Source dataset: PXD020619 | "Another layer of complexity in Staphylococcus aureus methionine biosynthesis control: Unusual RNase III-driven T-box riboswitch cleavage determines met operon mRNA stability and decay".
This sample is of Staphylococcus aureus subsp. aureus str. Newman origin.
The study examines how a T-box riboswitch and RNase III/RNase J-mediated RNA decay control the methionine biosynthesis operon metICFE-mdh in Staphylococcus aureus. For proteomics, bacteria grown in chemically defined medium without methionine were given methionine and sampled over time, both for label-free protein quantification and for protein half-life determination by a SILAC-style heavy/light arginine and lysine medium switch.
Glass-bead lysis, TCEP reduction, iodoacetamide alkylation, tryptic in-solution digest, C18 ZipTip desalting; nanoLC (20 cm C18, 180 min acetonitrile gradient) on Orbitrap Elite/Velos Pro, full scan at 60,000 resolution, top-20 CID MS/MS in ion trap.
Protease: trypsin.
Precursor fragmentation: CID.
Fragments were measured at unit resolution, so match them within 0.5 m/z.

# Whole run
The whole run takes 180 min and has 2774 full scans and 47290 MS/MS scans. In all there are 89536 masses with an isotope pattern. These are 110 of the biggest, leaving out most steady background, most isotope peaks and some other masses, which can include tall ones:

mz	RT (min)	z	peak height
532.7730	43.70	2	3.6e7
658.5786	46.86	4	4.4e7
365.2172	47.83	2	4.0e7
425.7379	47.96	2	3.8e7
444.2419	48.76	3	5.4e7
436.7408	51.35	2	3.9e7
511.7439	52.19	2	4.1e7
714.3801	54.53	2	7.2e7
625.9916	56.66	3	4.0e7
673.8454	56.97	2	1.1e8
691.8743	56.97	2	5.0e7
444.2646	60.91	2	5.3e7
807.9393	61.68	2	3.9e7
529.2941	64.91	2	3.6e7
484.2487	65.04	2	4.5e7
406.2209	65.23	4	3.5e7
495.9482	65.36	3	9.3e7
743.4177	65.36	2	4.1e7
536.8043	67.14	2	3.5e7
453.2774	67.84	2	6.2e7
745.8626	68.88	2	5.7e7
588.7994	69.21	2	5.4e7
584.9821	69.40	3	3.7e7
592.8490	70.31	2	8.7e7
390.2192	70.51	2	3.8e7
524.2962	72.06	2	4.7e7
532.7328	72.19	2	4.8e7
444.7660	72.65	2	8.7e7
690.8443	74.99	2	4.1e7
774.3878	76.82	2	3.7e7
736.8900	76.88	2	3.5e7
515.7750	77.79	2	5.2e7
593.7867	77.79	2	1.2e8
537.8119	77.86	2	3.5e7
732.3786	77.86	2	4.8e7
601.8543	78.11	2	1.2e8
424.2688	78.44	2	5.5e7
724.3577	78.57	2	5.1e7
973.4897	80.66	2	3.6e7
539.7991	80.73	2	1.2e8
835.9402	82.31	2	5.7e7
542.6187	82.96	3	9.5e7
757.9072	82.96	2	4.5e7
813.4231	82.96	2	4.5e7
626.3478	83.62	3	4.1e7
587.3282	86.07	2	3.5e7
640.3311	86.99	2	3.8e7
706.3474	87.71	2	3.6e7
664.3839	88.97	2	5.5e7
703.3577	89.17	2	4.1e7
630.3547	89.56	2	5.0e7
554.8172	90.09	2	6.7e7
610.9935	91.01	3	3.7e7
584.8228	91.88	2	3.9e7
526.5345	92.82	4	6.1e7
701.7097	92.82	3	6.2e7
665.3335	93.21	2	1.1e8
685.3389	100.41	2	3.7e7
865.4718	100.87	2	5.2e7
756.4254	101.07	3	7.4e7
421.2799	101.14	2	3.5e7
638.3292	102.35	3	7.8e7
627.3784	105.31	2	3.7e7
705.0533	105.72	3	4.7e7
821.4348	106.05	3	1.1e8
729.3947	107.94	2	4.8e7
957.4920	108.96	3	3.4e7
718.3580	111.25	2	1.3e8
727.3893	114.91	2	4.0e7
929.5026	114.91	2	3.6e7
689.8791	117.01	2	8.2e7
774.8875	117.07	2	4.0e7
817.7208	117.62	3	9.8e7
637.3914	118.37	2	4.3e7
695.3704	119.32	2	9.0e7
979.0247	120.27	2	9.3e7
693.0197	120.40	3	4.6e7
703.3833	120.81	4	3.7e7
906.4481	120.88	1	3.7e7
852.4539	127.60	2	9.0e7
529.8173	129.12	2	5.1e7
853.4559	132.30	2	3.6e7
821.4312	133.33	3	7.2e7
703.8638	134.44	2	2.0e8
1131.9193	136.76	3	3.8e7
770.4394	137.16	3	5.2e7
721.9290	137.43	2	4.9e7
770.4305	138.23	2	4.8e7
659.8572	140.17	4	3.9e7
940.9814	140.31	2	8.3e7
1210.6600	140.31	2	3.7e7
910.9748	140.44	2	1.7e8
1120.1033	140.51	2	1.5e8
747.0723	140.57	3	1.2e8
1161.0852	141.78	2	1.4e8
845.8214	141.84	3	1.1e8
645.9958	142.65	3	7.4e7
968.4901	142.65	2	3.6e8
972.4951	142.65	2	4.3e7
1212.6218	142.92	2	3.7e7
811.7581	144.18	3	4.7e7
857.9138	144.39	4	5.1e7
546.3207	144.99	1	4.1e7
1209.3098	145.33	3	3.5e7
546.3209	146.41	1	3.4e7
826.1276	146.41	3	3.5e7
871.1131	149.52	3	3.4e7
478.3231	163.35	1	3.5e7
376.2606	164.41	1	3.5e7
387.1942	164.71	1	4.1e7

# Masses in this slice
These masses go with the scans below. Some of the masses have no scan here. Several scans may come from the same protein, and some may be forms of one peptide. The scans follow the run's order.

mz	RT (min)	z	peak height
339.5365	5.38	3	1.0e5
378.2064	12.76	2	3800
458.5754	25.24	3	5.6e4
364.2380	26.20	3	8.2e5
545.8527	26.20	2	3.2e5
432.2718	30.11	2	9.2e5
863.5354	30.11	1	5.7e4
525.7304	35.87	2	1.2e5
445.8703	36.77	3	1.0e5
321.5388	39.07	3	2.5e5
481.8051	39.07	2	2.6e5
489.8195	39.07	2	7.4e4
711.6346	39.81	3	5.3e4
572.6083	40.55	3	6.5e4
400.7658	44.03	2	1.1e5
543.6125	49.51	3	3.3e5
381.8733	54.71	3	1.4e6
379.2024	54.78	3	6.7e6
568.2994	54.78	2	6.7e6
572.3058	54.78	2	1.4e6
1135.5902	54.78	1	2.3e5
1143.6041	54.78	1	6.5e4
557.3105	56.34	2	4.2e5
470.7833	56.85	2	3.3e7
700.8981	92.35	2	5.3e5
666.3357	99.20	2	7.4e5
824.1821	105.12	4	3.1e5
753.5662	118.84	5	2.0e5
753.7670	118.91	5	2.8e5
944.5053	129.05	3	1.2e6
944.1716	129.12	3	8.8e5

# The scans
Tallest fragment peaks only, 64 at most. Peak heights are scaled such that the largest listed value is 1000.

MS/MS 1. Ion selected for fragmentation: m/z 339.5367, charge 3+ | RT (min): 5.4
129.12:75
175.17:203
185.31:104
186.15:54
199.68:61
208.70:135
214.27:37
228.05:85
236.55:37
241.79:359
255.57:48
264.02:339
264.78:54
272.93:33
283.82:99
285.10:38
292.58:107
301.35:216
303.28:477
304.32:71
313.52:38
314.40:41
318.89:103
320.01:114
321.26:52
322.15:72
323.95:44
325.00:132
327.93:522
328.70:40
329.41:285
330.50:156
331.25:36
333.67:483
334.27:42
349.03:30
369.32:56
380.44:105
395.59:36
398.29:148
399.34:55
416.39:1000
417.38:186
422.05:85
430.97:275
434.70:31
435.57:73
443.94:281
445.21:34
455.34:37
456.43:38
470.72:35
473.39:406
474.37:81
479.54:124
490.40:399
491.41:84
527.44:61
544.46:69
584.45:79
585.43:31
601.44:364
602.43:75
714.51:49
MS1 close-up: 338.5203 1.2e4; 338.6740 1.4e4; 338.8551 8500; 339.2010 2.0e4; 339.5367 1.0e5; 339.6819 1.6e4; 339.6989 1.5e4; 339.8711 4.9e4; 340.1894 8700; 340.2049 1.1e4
Fragment ions: 175.17 y1 | 303.28 y2 | 416.39 y3 | 544.46 y4 | 272.93 y4++ | 380.44 y7++ | 430.97 y8++ | 329.41 b3 | 473.39 b5 | 714.51 b7 | 398.29 b4-H2O | 455.34 b5-H2O | 208.70 b4++ or y3++ | 422.05 b8++ or y8-H2O++ | 601.44 y5 or b6 | 333.67 prec-H2O+++ | 417.38 y3 M+1 | 474.37 b5 M+1
Interpretation: RTASGQLKR
Estimated probability: 99%

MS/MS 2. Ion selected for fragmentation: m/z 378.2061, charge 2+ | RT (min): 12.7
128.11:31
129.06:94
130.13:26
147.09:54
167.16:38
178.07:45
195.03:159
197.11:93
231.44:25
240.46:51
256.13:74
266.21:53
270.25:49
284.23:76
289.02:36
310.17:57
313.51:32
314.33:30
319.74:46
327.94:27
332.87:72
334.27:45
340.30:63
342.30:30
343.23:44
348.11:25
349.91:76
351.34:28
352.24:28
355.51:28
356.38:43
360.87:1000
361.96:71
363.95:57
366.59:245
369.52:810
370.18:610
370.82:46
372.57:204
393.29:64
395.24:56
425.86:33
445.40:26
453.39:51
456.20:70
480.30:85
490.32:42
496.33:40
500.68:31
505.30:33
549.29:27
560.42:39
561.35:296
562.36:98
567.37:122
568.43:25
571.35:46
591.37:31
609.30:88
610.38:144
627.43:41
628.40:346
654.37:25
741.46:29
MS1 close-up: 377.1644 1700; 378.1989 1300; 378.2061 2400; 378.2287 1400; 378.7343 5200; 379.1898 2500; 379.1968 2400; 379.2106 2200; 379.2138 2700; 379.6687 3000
Fragment ions: 147.09 y1 | 490.32 y4 | 561.35 y5 | 195.03 b2 | 266.21 b3 | 395.24 b4 | 496.33 b5 | 609.30 b6 | 129.06 y1-H2O | 343.23 y3-H2O | 167.16 a2 | 369.52 prec-H2O++ | 370.18 prec-NH3++ | 562.36 y5 M+1
Interpretation: GHAETLK
Estimated probability: 99%

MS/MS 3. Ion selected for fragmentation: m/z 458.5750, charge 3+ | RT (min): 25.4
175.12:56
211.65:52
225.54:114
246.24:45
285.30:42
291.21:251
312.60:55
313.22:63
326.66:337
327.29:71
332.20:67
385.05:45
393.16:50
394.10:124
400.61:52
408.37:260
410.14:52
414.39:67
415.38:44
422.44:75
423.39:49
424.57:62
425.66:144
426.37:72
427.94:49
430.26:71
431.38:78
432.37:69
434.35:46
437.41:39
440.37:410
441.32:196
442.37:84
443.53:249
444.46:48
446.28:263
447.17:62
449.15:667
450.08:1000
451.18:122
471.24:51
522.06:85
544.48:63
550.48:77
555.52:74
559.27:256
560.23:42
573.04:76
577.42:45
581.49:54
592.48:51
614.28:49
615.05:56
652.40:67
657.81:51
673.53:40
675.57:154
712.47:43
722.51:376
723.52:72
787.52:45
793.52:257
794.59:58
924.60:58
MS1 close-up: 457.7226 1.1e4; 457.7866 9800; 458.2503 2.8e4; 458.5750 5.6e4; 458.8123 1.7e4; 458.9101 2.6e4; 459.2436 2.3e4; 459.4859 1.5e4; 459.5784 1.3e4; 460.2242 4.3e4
Fragment ions: 332.20 y3 | 559.27 y5 | 722.51 y6 | 793.52 y7 | 924.60 y8 | 313.22 b3 | 450.08 b4 | 225.54 b4++ | 291.21 b5++ | 652.40 b6 | 326.66 b6++ | 408.37 b7++ | 522.06 b9++ | 550.48 b10++ | 614.28 b11++ | 285.30 a3 | 449.15 b8-H2O++ or b8-NH3++ | 451.18 b4 M+1 | 560.23 y5 M+1 | 723.52 y6 M+1 | 794.59 y7 M+1
Interpretation: RGVHMAYVQGQK
Estimated probability: 99%

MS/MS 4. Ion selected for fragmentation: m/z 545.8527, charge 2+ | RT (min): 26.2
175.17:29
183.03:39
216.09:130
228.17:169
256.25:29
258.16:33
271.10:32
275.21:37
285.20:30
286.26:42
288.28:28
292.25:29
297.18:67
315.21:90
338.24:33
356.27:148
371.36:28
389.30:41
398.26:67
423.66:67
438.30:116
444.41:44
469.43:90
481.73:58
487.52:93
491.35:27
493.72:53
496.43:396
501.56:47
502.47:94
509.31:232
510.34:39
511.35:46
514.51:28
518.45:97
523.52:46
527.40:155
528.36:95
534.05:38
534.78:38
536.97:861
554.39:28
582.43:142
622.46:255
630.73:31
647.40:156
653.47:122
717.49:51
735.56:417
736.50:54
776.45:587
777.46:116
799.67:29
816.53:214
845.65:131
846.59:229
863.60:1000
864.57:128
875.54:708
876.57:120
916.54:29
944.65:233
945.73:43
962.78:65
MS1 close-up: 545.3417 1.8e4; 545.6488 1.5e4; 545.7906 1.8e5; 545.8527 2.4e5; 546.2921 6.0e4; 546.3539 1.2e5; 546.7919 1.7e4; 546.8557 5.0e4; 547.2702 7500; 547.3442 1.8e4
Fragment ions: 275.21 y2 | 438.30 y3 | 509.31 y4 | 622.46 y5 | 735.56 y6 | 863.60 y7 | 496.43 y8++ | 228.17 b2 | 356.27 b3 | 469.43 b4 | 582.43 b5 | 653.47 b6 | 816.53 b7 | 944.65 b8 | 258.16 y2-NH3 | 491.35 y4-H2O | 717.49 y6-H2O | 846.59 y7-NH3 | 338.24 b3-H2O | 554.39 a5 | 536.97 prec-H2O++ | 510.34 y4 M+1 | 736.50 y6 M+1 | 864.57 y7 M+1 | 945.73 b8 M+1
Interpretation: VKQLLAYKK
Estimated probability: 99%

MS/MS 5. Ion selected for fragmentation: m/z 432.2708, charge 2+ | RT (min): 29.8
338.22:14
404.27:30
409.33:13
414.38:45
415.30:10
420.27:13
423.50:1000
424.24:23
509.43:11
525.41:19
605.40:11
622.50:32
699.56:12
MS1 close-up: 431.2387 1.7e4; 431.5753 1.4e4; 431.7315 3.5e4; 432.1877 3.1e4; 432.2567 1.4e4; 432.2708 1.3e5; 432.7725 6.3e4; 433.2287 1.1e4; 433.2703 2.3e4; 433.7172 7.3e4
Fragment ions: 622.50 y5 | 423.50 prec-H2O++
Interpretation: QLLAYKK
Estimated probability: 90%

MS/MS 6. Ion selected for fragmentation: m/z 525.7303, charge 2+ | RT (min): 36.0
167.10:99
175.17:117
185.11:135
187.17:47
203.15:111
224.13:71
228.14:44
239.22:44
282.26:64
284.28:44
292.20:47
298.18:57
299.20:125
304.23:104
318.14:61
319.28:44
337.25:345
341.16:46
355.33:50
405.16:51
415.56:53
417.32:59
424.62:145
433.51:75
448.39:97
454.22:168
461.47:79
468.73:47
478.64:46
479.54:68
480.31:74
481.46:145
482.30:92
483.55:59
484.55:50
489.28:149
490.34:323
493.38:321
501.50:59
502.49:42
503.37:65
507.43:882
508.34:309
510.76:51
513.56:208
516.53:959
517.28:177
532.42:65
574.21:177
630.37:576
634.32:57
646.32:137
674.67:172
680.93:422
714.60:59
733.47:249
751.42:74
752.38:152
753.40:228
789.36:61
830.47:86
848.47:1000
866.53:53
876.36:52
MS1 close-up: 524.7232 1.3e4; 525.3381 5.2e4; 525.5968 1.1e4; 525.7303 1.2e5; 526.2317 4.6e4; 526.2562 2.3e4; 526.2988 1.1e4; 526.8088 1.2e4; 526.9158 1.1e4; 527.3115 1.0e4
Fragment ions: 304.23 y2 | 417.32 y3 | 532.42 y4 | 646.32 y5 | 733.47 y6 | 848.47 y7 | 490.34 y8++ | 203.15 b2 | 318.14 b3 | 405.16 b4 | 634.32 b6 | 876.36 b8 | 830.47 y7-H2O | 481.46 y8-H2O++ | 185.11 b2-H2O | 175.17 y1 or a2 | 516.53 prec-H2O++
Interpretation: AMDSNDIER
Estimated probability: 50%
Alternatives: AMDSNDLER (50%)

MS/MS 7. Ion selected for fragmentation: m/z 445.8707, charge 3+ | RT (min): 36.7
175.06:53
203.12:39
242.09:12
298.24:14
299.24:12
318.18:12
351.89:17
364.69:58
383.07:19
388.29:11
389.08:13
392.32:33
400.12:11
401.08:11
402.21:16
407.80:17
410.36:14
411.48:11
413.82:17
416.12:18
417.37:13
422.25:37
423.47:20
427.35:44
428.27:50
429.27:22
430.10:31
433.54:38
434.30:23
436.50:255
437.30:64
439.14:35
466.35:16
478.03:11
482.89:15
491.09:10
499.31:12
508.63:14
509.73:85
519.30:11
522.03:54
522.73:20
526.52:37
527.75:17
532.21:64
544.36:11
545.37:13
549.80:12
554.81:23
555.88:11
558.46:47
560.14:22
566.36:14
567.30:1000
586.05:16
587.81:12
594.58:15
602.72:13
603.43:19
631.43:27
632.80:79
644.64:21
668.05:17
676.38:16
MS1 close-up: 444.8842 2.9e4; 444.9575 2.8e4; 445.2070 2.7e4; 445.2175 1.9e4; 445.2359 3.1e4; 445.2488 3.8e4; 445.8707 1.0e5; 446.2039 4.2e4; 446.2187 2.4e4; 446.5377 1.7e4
Fragment ions: 509.73 y8++ | 567.30 y9++ | 632.80 y10++ | 203.12 b2
Interpretation: AMDSNDIERER
Estimated probability: 50%
Alternatives: AMDSNDLERER (50%)

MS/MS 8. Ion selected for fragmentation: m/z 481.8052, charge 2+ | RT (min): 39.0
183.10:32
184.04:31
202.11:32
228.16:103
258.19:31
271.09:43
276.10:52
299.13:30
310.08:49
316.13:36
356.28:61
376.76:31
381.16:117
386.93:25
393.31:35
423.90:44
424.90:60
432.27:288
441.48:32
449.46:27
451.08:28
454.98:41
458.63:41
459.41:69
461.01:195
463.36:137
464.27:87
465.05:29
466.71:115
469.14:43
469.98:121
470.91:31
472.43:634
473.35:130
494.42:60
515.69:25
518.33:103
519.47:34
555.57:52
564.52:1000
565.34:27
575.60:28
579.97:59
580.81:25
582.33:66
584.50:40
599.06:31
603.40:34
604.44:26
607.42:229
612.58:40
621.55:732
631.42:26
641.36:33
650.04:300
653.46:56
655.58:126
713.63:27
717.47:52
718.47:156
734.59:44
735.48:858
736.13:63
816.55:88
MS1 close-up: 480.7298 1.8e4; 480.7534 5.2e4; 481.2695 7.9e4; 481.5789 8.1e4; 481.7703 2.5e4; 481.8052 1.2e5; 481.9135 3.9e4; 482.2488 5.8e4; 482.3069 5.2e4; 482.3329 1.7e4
Against scan 4, the neutral mass is about 128.10 Da lighter. The peaks in common include scan 4's b2, b3, b6 and b7. Moved by the same mass, divided by the ion's charge: scan 4's y4 to 381.16 (y3 here), y5 to 494.42 (y4 here), y6 to 607.42 (y5 here), y7 to 735.48 (y6 here), y8++ to 432.27 (y7++ here).
Fragment ions: 381.16 y3 | 494.42 y4 | 607.42 y5 | 735.48 y6 | 432.27 y7++ | 228.16 b2 | 356.28 b3 | 653.46 b6 | 816.55 b7 | 717.47 y6-H2O | 718.47 y6-NH3 | 564.52 b5-H2O | 472.43 prec-H2O++
Interpretation: VKQLLAYK
Estimated probability: 99%

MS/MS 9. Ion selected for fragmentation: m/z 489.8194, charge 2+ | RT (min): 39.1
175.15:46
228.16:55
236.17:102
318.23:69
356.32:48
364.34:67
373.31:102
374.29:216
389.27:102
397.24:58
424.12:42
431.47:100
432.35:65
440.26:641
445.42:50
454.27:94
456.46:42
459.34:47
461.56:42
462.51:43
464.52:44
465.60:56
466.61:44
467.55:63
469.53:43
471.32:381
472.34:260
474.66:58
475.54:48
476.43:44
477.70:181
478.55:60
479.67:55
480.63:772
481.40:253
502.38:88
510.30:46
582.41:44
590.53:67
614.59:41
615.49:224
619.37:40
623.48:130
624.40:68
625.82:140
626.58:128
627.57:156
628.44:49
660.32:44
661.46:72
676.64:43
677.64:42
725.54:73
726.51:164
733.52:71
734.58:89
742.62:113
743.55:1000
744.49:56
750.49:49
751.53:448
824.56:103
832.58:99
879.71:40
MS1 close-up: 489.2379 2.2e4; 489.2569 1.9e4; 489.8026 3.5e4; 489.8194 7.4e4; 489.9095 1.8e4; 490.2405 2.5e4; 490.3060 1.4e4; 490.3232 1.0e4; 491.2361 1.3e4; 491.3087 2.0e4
Fragment ions: 318.23 y2 | 389.27 y3 | 502.38 y4 | 615.49 y5 | 743.55 y6 | 879.71 y7 | 440.26 y7++ | 236.17 b2 | 364.34 b3 | 590.53 b5 | 661.46 b6 | 824.56 b7 | 725.54 y6-H2O | 726.51 y6-NH3 | 459.34 b4-H2O | 480.63 prec-H2O++ | 744.49 y6 M+1
Interpretation: VK(+8)QLLAYK(+8)
Estimated probability: 99%

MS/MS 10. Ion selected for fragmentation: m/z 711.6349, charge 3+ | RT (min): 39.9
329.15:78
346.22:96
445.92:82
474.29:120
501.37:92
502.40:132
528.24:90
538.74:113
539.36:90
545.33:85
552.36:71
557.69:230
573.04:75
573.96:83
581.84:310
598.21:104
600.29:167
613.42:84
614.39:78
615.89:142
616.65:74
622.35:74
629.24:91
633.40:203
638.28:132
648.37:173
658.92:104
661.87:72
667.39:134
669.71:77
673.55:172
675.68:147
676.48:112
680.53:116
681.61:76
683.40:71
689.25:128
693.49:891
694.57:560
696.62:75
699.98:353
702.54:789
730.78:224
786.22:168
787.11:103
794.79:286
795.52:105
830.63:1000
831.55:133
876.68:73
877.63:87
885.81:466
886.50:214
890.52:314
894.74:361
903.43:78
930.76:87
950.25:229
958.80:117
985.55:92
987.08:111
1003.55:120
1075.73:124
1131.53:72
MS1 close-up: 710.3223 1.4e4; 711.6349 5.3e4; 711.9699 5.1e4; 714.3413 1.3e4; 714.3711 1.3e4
Fragment ions: 501.37 y4 | 890.52 y7 | 445.92 y7++ | 1003.55 y8 | 1131.53 y9 | 615.89 y10++ | 830.63 y14++ | 894.74 y15++ | 958.80 y16++ | 987.08 y17++ | 346.22 b3 | 474.29 b4 | 545.33 b5 | 903.43 b8 | 622.35 b11++ | 702.54 b12++ | 329.15 b3-NH3 | 886.50 b8-NH3 | 693.49 b12-H2O++ | 673.55 b6 or y11++ | 730.78 y6 or y12++
Interpretation: C(cam)GQQAQDDVQIC(cam)TQC(cam)GHK
Estimated probability: 99%

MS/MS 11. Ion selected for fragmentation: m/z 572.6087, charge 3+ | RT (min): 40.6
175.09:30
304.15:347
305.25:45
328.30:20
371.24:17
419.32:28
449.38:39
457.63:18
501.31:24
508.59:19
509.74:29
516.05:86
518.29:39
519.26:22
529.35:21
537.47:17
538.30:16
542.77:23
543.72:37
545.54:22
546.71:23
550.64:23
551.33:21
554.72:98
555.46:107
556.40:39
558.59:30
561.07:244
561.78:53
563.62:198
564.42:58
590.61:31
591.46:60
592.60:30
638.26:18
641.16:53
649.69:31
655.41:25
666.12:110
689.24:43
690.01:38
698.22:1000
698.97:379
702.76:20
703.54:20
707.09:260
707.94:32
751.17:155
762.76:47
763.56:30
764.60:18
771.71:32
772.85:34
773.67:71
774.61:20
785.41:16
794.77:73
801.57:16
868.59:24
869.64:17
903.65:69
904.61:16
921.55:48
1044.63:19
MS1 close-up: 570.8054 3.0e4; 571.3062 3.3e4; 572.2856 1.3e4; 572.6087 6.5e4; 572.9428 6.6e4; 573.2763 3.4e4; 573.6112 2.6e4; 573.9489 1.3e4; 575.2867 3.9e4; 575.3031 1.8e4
Fragment ions: 175.09 y1 | 304.15 y2 | 419.32 y3 | 518.29 y4 | 655.41 y5 | 666.12 y10++ | 751.17 y12++ | 689.24 b6 | 707.09 b12++ | 516.05 b5-NH3 | 698.22 b12-H2O++ or b12-NH3++
Interpretation: QSGIFRENEHVDER
Estimated probability: 99%

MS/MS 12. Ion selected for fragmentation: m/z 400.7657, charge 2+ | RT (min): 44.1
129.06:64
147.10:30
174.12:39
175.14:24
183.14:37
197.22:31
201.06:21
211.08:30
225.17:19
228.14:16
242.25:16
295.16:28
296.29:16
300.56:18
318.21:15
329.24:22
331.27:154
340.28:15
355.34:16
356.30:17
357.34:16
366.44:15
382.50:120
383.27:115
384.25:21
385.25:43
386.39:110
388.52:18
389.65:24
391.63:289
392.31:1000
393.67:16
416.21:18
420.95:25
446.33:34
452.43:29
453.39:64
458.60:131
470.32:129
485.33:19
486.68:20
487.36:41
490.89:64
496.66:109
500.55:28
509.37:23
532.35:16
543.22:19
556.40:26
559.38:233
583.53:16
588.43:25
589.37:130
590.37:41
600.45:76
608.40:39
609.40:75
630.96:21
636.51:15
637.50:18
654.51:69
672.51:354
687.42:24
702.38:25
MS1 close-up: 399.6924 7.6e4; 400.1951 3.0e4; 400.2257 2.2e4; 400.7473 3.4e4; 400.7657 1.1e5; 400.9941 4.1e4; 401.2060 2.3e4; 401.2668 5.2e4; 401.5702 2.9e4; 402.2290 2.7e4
Fragment ions: 147.10 y1 | 331.27 y3 | 446.33 y4 | 559.38 y5 | 672.51 y6 | 470.32 b4 | 452.43 b4-H2O | 453.39 b4-NH3 | 391.63 prec-H2O++
Interpretation: KLIDIAK
Estimated probability: 99%

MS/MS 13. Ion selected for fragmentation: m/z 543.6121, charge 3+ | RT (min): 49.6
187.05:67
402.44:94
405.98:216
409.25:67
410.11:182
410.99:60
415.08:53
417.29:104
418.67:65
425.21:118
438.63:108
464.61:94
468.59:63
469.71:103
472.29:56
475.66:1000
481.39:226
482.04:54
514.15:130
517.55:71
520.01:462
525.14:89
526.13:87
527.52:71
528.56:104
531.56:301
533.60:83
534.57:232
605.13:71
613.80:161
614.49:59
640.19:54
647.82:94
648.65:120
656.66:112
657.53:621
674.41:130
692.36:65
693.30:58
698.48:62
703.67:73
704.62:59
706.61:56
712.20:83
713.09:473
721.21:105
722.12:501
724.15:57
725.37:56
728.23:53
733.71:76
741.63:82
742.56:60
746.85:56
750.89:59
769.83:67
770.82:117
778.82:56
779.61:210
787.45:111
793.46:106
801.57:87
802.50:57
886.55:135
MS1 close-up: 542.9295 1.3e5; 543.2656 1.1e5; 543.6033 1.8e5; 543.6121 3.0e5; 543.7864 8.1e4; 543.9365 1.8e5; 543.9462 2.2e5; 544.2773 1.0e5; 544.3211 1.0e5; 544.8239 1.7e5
Fragment ions: 657.53 y11++ | 722.12 y12++ | 787.45 b7 | 520.01 y8-H2O++ | 713.09 y12-H2O++ | 674.41 b6 or b11++
Interpretation: WEISGTLNYM(ox)K(+8)PR(+10)
Estimated probability: 95%

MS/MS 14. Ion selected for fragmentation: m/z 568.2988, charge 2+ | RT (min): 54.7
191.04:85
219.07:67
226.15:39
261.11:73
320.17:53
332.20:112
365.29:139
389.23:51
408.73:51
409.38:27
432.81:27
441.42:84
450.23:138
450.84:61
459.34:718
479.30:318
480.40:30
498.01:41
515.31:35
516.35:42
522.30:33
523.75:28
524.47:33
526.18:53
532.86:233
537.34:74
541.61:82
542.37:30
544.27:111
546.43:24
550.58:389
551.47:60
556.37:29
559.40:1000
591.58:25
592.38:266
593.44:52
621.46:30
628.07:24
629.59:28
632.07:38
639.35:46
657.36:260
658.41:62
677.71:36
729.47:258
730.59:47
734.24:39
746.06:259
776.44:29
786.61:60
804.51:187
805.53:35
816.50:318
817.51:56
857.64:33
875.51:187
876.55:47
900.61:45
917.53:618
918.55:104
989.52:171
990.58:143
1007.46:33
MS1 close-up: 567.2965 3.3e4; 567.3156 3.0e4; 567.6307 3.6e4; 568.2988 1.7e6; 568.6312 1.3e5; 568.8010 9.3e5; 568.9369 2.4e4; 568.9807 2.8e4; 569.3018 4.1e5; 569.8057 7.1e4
Fragment ions: 261.11 y2 | 332.20 y3 | 479.30 y4 | 592.38 y5 | 729.47 y6 | 365.29 y6++ | 816.50 y7 | 408.73 y7++ | 917.53 y8 | 459.34 y8++ | 532.86 y9++ | 219.07 b2 | 320.17 b3 | 544.27 b5 | 657.36 b6 | 804.51 b7 | 875.51 b8 | 989.52 b9 | 389.23 b4-H2O | 526.18 b5-H2O | 639.35 b6-H2O | 191.04 a2 | 776.44 a7 | 559.40 prec-H2O++ | 480.40 y4 M+1 | 593.44 y5 M+1 | 658.41 b6 M+1 | 730.59 y6 M+1 | 805.53 b7 M+1 | 817.51 y7 M+1 | 876.55 b8 M+1 | 918.55 y8 M+1
Interpretation: AFTSHLFANK
Estimated probability: 99%

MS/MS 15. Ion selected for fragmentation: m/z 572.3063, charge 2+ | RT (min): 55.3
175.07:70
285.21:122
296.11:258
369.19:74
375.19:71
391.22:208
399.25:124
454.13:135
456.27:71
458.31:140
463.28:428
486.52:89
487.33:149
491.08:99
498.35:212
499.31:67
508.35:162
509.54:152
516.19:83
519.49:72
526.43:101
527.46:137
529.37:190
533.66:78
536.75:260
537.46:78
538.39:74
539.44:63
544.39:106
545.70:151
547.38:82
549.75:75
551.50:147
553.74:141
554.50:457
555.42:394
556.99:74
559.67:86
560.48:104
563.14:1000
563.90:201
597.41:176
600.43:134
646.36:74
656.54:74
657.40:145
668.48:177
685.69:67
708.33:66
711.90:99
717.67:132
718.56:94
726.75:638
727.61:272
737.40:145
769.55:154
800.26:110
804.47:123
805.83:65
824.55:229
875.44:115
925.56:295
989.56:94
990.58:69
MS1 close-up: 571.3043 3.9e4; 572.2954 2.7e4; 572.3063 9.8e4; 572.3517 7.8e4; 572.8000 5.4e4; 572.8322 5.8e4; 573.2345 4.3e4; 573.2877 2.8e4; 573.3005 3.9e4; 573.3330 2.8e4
Relative to scan 14, this peptide measures about 8.01 Da heavier. Recurring here: that scan's b5, b6, b7, b8 and b9. Moved by the same mass, divided by the ion's charge: scan 14's y4 to 487.33, y5 to 600.43, y6 to 737.40, y6++ to 369.19, y7 to 824.55.
Fragment ions: 487.33 y4 | 600.43 y5 | 737.40 y6 | 369.19 y6++ | 824.55 y7 | 925.56 y8 | 463.28 y8++ | 544.39 b5 | 657.40 b6 | 804.47 b7 | 875.44 b8 | 989.56 b9 | 563.14 prec-H2O++ | 990.58 b9 M+1
Interpretation: AFTSHLFANK(+8)
Estimated probability: 99%

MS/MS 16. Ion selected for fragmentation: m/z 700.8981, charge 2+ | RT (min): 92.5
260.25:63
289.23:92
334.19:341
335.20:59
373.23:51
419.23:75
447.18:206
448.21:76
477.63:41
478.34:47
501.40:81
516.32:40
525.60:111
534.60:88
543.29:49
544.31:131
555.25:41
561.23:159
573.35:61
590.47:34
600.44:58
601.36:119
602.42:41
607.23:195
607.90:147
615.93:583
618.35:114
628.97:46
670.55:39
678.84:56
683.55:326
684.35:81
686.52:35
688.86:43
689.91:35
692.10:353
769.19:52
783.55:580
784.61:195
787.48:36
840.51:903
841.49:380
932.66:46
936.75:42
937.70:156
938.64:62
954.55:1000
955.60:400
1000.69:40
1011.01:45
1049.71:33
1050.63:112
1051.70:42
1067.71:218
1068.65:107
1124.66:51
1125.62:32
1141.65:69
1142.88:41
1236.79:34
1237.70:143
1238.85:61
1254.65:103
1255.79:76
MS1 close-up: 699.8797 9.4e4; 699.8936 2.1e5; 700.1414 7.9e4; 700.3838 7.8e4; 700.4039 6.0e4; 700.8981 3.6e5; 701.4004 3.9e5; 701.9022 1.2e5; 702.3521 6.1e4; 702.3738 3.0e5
Fragment ions: 260.25 y2 | 373.23 y3 | 501.40 y4 | 686.52 y6 | 783.55 y7 | 840.51 y8 | 954.55 y9 | 1067.71 y10 | 534.60 y10++ | 615.93 y11++ | 334.19 b3 | 447.18 b4 | 561.23 b5 | 618.35 b6 | 1141.65 b11 | 1254.65 b12 | 1049.71 y10-H2O | 1050.63 y10-NH3 | 543.29 b5-H2O | 544.31 b5-NH3 | 600.44 b6-H2O | 601.36 b6-NH3 | 1124.66 b11-NH3 | 1236.79 b12-H2O | 1237.70 b12-NH3 | 419.23 a4 | 692.10 prec-H2O++ | 448.21 b4 M+1 | 602.42 b6-NH3 M+1 | 784.61 y7 M+1 | 841.49 y8 M+1 | 955.60 y9 M+1 | 1051.70 y10-NH3 M+1 | 1068.65 y10 M+1 | 1125.62 b11-NH3 M+1 | 1238.85 b12-NH3 M+1 | 1255.79 b12 M+1
Interpretation: GLYINGPANQLLK
Estimated probability: 50%
Alternatives: GLYINGPANQLIK (50%)

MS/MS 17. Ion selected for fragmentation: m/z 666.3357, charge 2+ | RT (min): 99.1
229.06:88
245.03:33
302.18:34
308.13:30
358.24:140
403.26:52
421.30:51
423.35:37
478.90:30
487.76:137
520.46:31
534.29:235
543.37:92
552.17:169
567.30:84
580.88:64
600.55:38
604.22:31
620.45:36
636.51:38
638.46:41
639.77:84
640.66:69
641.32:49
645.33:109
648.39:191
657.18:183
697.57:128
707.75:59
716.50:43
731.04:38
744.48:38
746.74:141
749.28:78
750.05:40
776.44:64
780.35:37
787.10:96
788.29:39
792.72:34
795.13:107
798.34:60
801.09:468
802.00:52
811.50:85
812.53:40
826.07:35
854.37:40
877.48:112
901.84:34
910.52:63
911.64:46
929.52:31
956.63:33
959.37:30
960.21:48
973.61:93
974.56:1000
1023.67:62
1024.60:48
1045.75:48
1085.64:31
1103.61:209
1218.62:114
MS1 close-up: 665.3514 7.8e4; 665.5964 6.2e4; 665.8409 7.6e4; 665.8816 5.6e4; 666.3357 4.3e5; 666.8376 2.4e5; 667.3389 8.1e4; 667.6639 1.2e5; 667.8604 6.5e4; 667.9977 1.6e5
Fragment ions: 302.18 y2 | 403.26 y3 | 534.29 y4 | 776.44 y6 | 877.48 y7 | 974.56 y8 | 487.76 y8++ | 1103.61 y9 | 552.17 y9++ | 1218.62 y10 | 229.06 b2 | 358.24 b3 | 798.34 b7 | 929.52 b8 | 645.33 y5-H2O | 956.63 y8-H2O | 1085.64 y9-H2O | 543.37 y9-H2O++ | 780.35 b7-H2O | 657.18 prec-H2O++
Interpretation: IDEPTLEMTFK(+8)
Estimated probability: 99%

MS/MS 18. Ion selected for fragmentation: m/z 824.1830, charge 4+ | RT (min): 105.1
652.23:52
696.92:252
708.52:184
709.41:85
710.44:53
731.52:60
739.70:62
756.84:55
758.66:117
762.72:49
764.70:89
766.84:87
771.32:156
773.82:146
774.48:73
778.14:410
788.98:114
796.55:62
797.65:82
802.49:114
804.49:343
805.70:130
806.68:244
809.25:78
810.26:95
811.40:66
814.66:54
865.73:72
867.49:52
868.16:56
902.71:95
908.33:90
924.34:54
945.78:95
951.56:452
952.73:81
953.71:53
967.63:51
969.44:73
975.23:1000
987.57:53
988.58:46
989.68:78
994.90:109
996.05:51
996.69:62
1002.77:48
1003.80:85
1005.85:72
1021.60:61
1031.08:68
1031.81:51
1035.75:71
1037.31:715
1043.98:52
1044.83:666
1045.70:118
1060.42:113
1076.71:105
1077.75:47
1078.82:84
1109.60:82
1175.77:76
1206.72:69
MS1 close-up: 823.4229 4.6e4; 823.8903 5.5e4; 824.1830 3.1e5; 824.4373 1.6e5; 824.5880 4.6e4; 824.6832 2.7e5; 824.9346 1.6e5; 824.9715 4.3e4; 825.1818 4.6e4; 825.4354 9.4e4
Fragment ions: 804.49 y6 | 989.68 y8 | 1076.71 y9 | 1175.77 y10 | 1044.83 y19++ | 696.92 y19+++ | 758.66 y21+++ | 908.33 y25+++ | 951.56 y26+++ | 975.23 y27+++ | 1037.31 y28+++ | 1021.60 b9 | 1206.72 b11 | 1003.80 b19++ | 1109.60 b21++ | 1060.42 b10-H2O or b20++ | 1077.75 y9 M+1
Interpretation: ANWAEQIAHGKPSGIDTQTIVSGKPVWFQK
Estimated probability: 99%

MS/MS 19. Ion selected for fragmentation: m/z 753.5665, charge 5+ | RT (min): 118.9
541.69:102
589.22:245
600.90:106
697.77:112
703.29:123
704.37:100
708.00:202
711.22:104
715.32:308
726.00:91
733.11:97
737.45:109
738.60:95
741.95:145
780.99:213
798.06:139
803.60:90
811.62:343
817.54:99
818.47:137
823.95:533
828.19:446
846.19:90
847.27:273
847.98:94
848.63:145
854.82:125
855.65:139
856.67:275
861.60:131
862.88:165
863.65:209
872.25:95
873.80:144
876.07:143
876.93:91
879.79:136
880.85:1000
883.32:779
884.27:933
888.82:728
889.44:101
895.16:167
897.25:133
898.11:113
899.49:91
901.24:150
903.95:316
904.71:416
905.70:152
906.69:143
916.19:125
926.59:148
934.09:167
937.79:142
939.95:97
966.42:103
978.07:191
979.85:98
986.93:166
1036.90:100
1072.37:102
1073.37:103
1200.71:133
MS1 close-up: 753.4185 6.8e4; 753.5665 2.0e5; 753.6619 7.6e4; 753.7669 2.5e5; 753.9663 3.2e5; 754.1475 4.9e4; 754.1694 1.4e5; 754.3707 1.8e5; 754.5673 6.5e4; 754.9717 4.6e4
Fragment ions: 889.44 y7 | 1200.71 y10 | 811.62 y14++ | 903.95 y16++ | 798.06 b14++ | 715.32 b19+++ | 855.65 b15++ or b23+++
Interpretation: NVEIHDVESSKDLQDTFNAINGHPDVMHFVEVK
Estimated probability: 90%

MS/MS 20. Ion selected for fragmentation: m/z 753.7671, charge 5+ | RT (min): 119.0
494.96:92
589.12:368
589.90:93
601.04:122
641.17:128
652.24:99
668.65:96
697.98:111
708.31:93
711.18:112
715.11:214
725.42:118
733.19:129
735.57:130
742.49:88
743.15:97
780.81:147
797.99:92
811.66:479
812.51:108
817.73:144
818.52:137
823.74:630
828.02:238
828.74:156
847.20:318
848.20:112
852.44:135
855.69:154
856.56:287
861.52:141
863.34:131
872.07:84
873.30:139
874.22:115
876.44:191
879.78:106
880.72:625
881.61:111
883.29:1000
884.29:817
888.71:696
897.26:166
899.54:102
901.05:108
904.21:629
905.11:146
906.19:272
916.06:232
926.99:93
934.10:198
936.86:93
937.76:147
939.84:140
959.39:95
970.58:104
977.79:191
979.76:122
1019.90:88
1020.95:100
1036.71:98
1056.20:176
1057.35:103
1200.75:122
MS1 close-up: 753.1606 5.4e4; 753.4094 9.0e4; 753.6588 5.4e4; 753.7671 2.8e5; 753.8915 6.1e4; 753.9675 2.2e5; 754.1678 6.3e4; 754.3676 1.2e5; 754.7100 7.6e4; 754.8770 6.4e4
Fragment ions: 1200.75 y10 | 811.66 y14++ | 847.20 y15++ | 904.21 y16++ | 977.79 y17++ | 708.31 b6 | 797.99 b14++ | 906.19 b16++ | 979.76 b17++ | 1036.71 b18++ | 855.69 b15++ or b23+++ | 970.58 b17-H2O++ or y8-H2O
Interpretation: NVEIHDVESSKDLQDTFNAINGHPDVMHFVEVK picked at isotope +1
Estimated probability: 80%
Alternatives: NVEIHDVESSKDLQDTFNAIN(deam)GHPDVMHFVEVK (5%)

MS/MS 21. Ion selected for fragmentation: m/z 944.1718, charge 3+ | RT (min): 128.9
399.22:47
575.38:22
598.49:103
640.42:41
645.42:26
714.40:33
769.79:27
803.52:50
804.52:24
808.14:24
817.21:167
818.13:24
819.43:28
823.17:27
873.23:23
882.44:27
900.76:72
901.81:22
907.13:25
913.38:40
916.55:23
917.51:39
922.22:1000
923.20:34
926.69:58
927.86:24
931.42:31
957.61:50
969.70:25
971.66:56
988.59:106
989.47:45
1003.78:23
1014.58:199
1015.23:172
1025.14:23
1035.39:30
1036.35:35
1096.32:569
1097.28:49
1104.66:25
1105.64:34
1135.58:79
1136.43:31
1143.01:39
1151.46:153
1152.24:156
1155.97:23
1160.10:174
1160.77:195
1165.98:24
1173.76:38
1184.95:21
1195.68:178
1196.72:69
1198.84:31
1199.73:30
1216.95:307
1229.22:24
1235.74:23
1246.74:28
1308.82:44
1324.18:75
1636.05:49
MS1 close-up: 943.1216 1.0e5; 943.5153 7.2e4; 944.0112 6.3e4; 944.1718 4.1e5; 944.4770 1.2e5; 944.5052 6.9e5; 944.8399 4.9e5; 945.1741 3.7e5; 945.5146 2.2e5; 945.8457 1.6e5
Fragment ions: 969.70 y8 | 1195.68 y10 | 598.49 y10++ | 1308.82 y11 | 817.21 y14++ | 922.22 y16++ | 957.61 y17++ | 1014.58 y18++ | 1160.10 y20++ | 1216.95 y21++ | 399.22 b4 | 803.52 b7 | 917.51 b8 | 988.59 b9 | 1198.84 b11 | 1636.05 b15 | 1151.46 y20-H2O++ | 1096.32 y19++ or b20++ | 804.52 b7 M+1 | 989.47 b9 M+1 | 1196.72 y10 M+1
Interpretation: ALDVIQYNAPLPNILPESEIIENHK
Estimated probability: 99%

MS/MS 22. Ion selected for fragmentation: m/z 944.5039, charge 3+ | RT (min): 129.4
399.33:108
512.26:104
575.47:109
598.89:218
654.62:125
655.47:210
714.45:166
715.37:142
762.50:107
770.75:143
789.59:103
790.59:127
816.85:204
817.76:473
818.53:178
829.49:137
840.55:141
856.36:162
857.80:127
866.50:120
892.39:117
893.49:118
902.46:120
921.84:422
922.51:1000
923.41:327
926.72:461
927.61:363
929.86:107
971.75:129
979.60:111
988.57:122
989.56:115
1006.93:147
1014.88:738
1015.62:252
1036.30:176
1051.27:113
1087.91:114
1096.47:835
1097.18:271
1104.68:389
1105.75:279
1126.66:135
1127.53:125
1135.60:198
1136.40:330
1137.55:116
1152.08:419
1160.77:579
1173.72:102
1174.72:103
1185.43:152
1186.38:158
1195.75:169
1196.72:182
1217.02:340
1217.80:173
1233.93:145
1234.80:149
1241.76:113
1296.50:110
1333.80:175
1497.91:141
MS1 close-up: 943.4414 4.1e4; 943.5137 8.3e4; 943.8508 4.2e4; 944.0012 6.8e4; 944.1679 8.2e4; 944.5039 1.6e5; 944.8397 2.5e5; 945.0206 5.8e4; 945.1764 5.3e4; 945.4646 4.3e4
Against scan 21, this peptide measures about 1.00 Da heavier. Shared peaks include that scan's b9, y10++, y16++ and y18++.
Fragment ions: 1196.72 y10 | 598.89 y10++ | 655.47 y11++ | 817.76 y14++ | 922.51 y16++ | 1014.88 y18++ | 1160.77 y20++ | 512.26 b5 | 988.57 b9 | 399.33 y3 or b4 | 1096.47 y19++ or b20++ | 1217.02 y21++ or b22++
Interpretation: ALDVIQYNAPLPNILPESEIIEN(deam)HK
Estimated probability: 55%
Alternatives: ALDVIQYNAPLPN(deam)ILPESEIIENHK (10%)

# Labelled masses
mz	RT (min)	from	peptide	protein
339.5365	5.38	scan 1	RTASGQLKR	rpmI
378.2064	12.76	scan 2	GHAETLK	mvaK1
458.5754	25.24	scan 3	RGVHMAYVQGQK	Uncharacterized protein (A0A0H3KER0)
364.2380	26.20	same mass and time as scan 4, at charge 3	VKQLLAYKK	rpmI
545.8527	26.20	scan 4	VKQLLAYKK	rpmI
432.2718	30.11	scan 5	QLLAYKK	rpmI
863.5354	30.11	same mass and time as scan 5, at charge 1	QLLAYKK	rpmI
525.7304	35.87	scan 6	AMDSNDIER (I or L uncertain)	bipA
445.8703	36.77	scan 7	AMDSNDIERER (I or L uncertain)	bipA
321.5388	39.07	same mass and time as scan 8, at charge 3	VKQLLAYK	rpmI
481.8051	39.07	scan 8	VKQLLAYK	rpmI
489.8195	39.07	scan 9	VK(+8)QLLAYK(+8)	rpmI
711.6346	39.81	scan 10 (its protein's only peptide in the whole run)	C(cam)GQQAQDDVQIC(cam)TQC(cam)GHK	tcaA (rests on one peptide)
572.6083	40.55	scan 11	QSGIFRENEHVDER	bipA
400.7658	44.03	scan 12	KLIDIAK	ipdC
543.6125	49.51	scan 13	WEISGTLNYM(ox)K(+8)PR(+10)	manA1
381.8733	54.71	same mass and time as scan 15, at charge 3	AFTSHLFANK(+8)	rpmI
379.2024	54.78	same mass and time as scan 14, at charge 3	AFTSHLFANK	rpmI
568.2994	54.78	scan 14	AFTSHLFANK	rpmI
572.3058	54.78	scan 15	AFTSHLFANK(+8)	rpmI
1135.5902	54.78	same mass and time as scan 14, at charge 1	AFTSHLFANK	rpmI
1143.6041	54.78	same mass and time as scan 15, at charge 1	AFTSHLFANK(+8)	rpmI
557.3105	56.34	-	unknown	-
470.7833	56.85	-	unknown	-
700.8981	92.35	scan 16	GLYINGPANQLLK (I or L uncertain)	Uncharacterized protein (A0A0H3KER0)
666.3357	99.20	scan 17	IDEPTLEMTFK(+8)	bipA
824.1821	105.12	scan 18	ANWAEQIAHGKPSGIDTQTIVSGKPVWFQK	mvaK1
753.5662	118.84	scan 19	NVEIHDVESSKDLQDTFNAINGHPDVMHFVEVK	ipdC
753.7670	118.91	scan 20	NVEIHDVESSKDLQDTFNAINGHPDVMHFVEVK picked at isotope +1 (uncertain)	ipdC
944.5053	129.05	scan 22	ALDVIQYNAPLPNILPESEIIEN(deam)HK (uncertain)	manA1, if the peptide is right
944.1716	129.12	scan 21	ALDVIQYNAPLPNILPESEIIENHK	manA1

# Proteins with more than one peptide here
- Scans 1, 4, 5, 8, 9, 14 and 15: 5 peptides of Large ribosomal subunit protein bL35 (rpmI, A6QHL3). These scans cover residues 16-24, 27-36 and 58-66 of its 66 residues.
- Scans 2 and 18: 2 peptides of mevalonate kinase (mvaK1, A0A0H3KEQ1). These scans cover residues 130-166 of its 306 residues.
- Scans 3 and 16: 2 peptides of Uncharacterized protein (NWMN_2250, A0A0H3KER0). These scans cover residues 32-56 of its 139 residues.
- Scans 6, 7, 11 and 17: 4 peptides of Large ribosomal subunit assembly factor BipA (bipA, A0A0H3KC48). These scans cover residues 31-55 and 305-315 of its 615 residues.
- Scans 12, 19 and 20: 2 peptides of Alpha-keto-acid decarboxylase (ipdC, A0A0H3KDI8). These scans cover residues 492-524 and 533-539 of its 546 residues.
- Scans 13 and 21: 2 peptides of Mannose-6-phosphate isomerase (manA1, A0A0H3K9U0). These scans cover residues 210-234 and 249-261 of its 312 residues. Scan 22 may belong here too.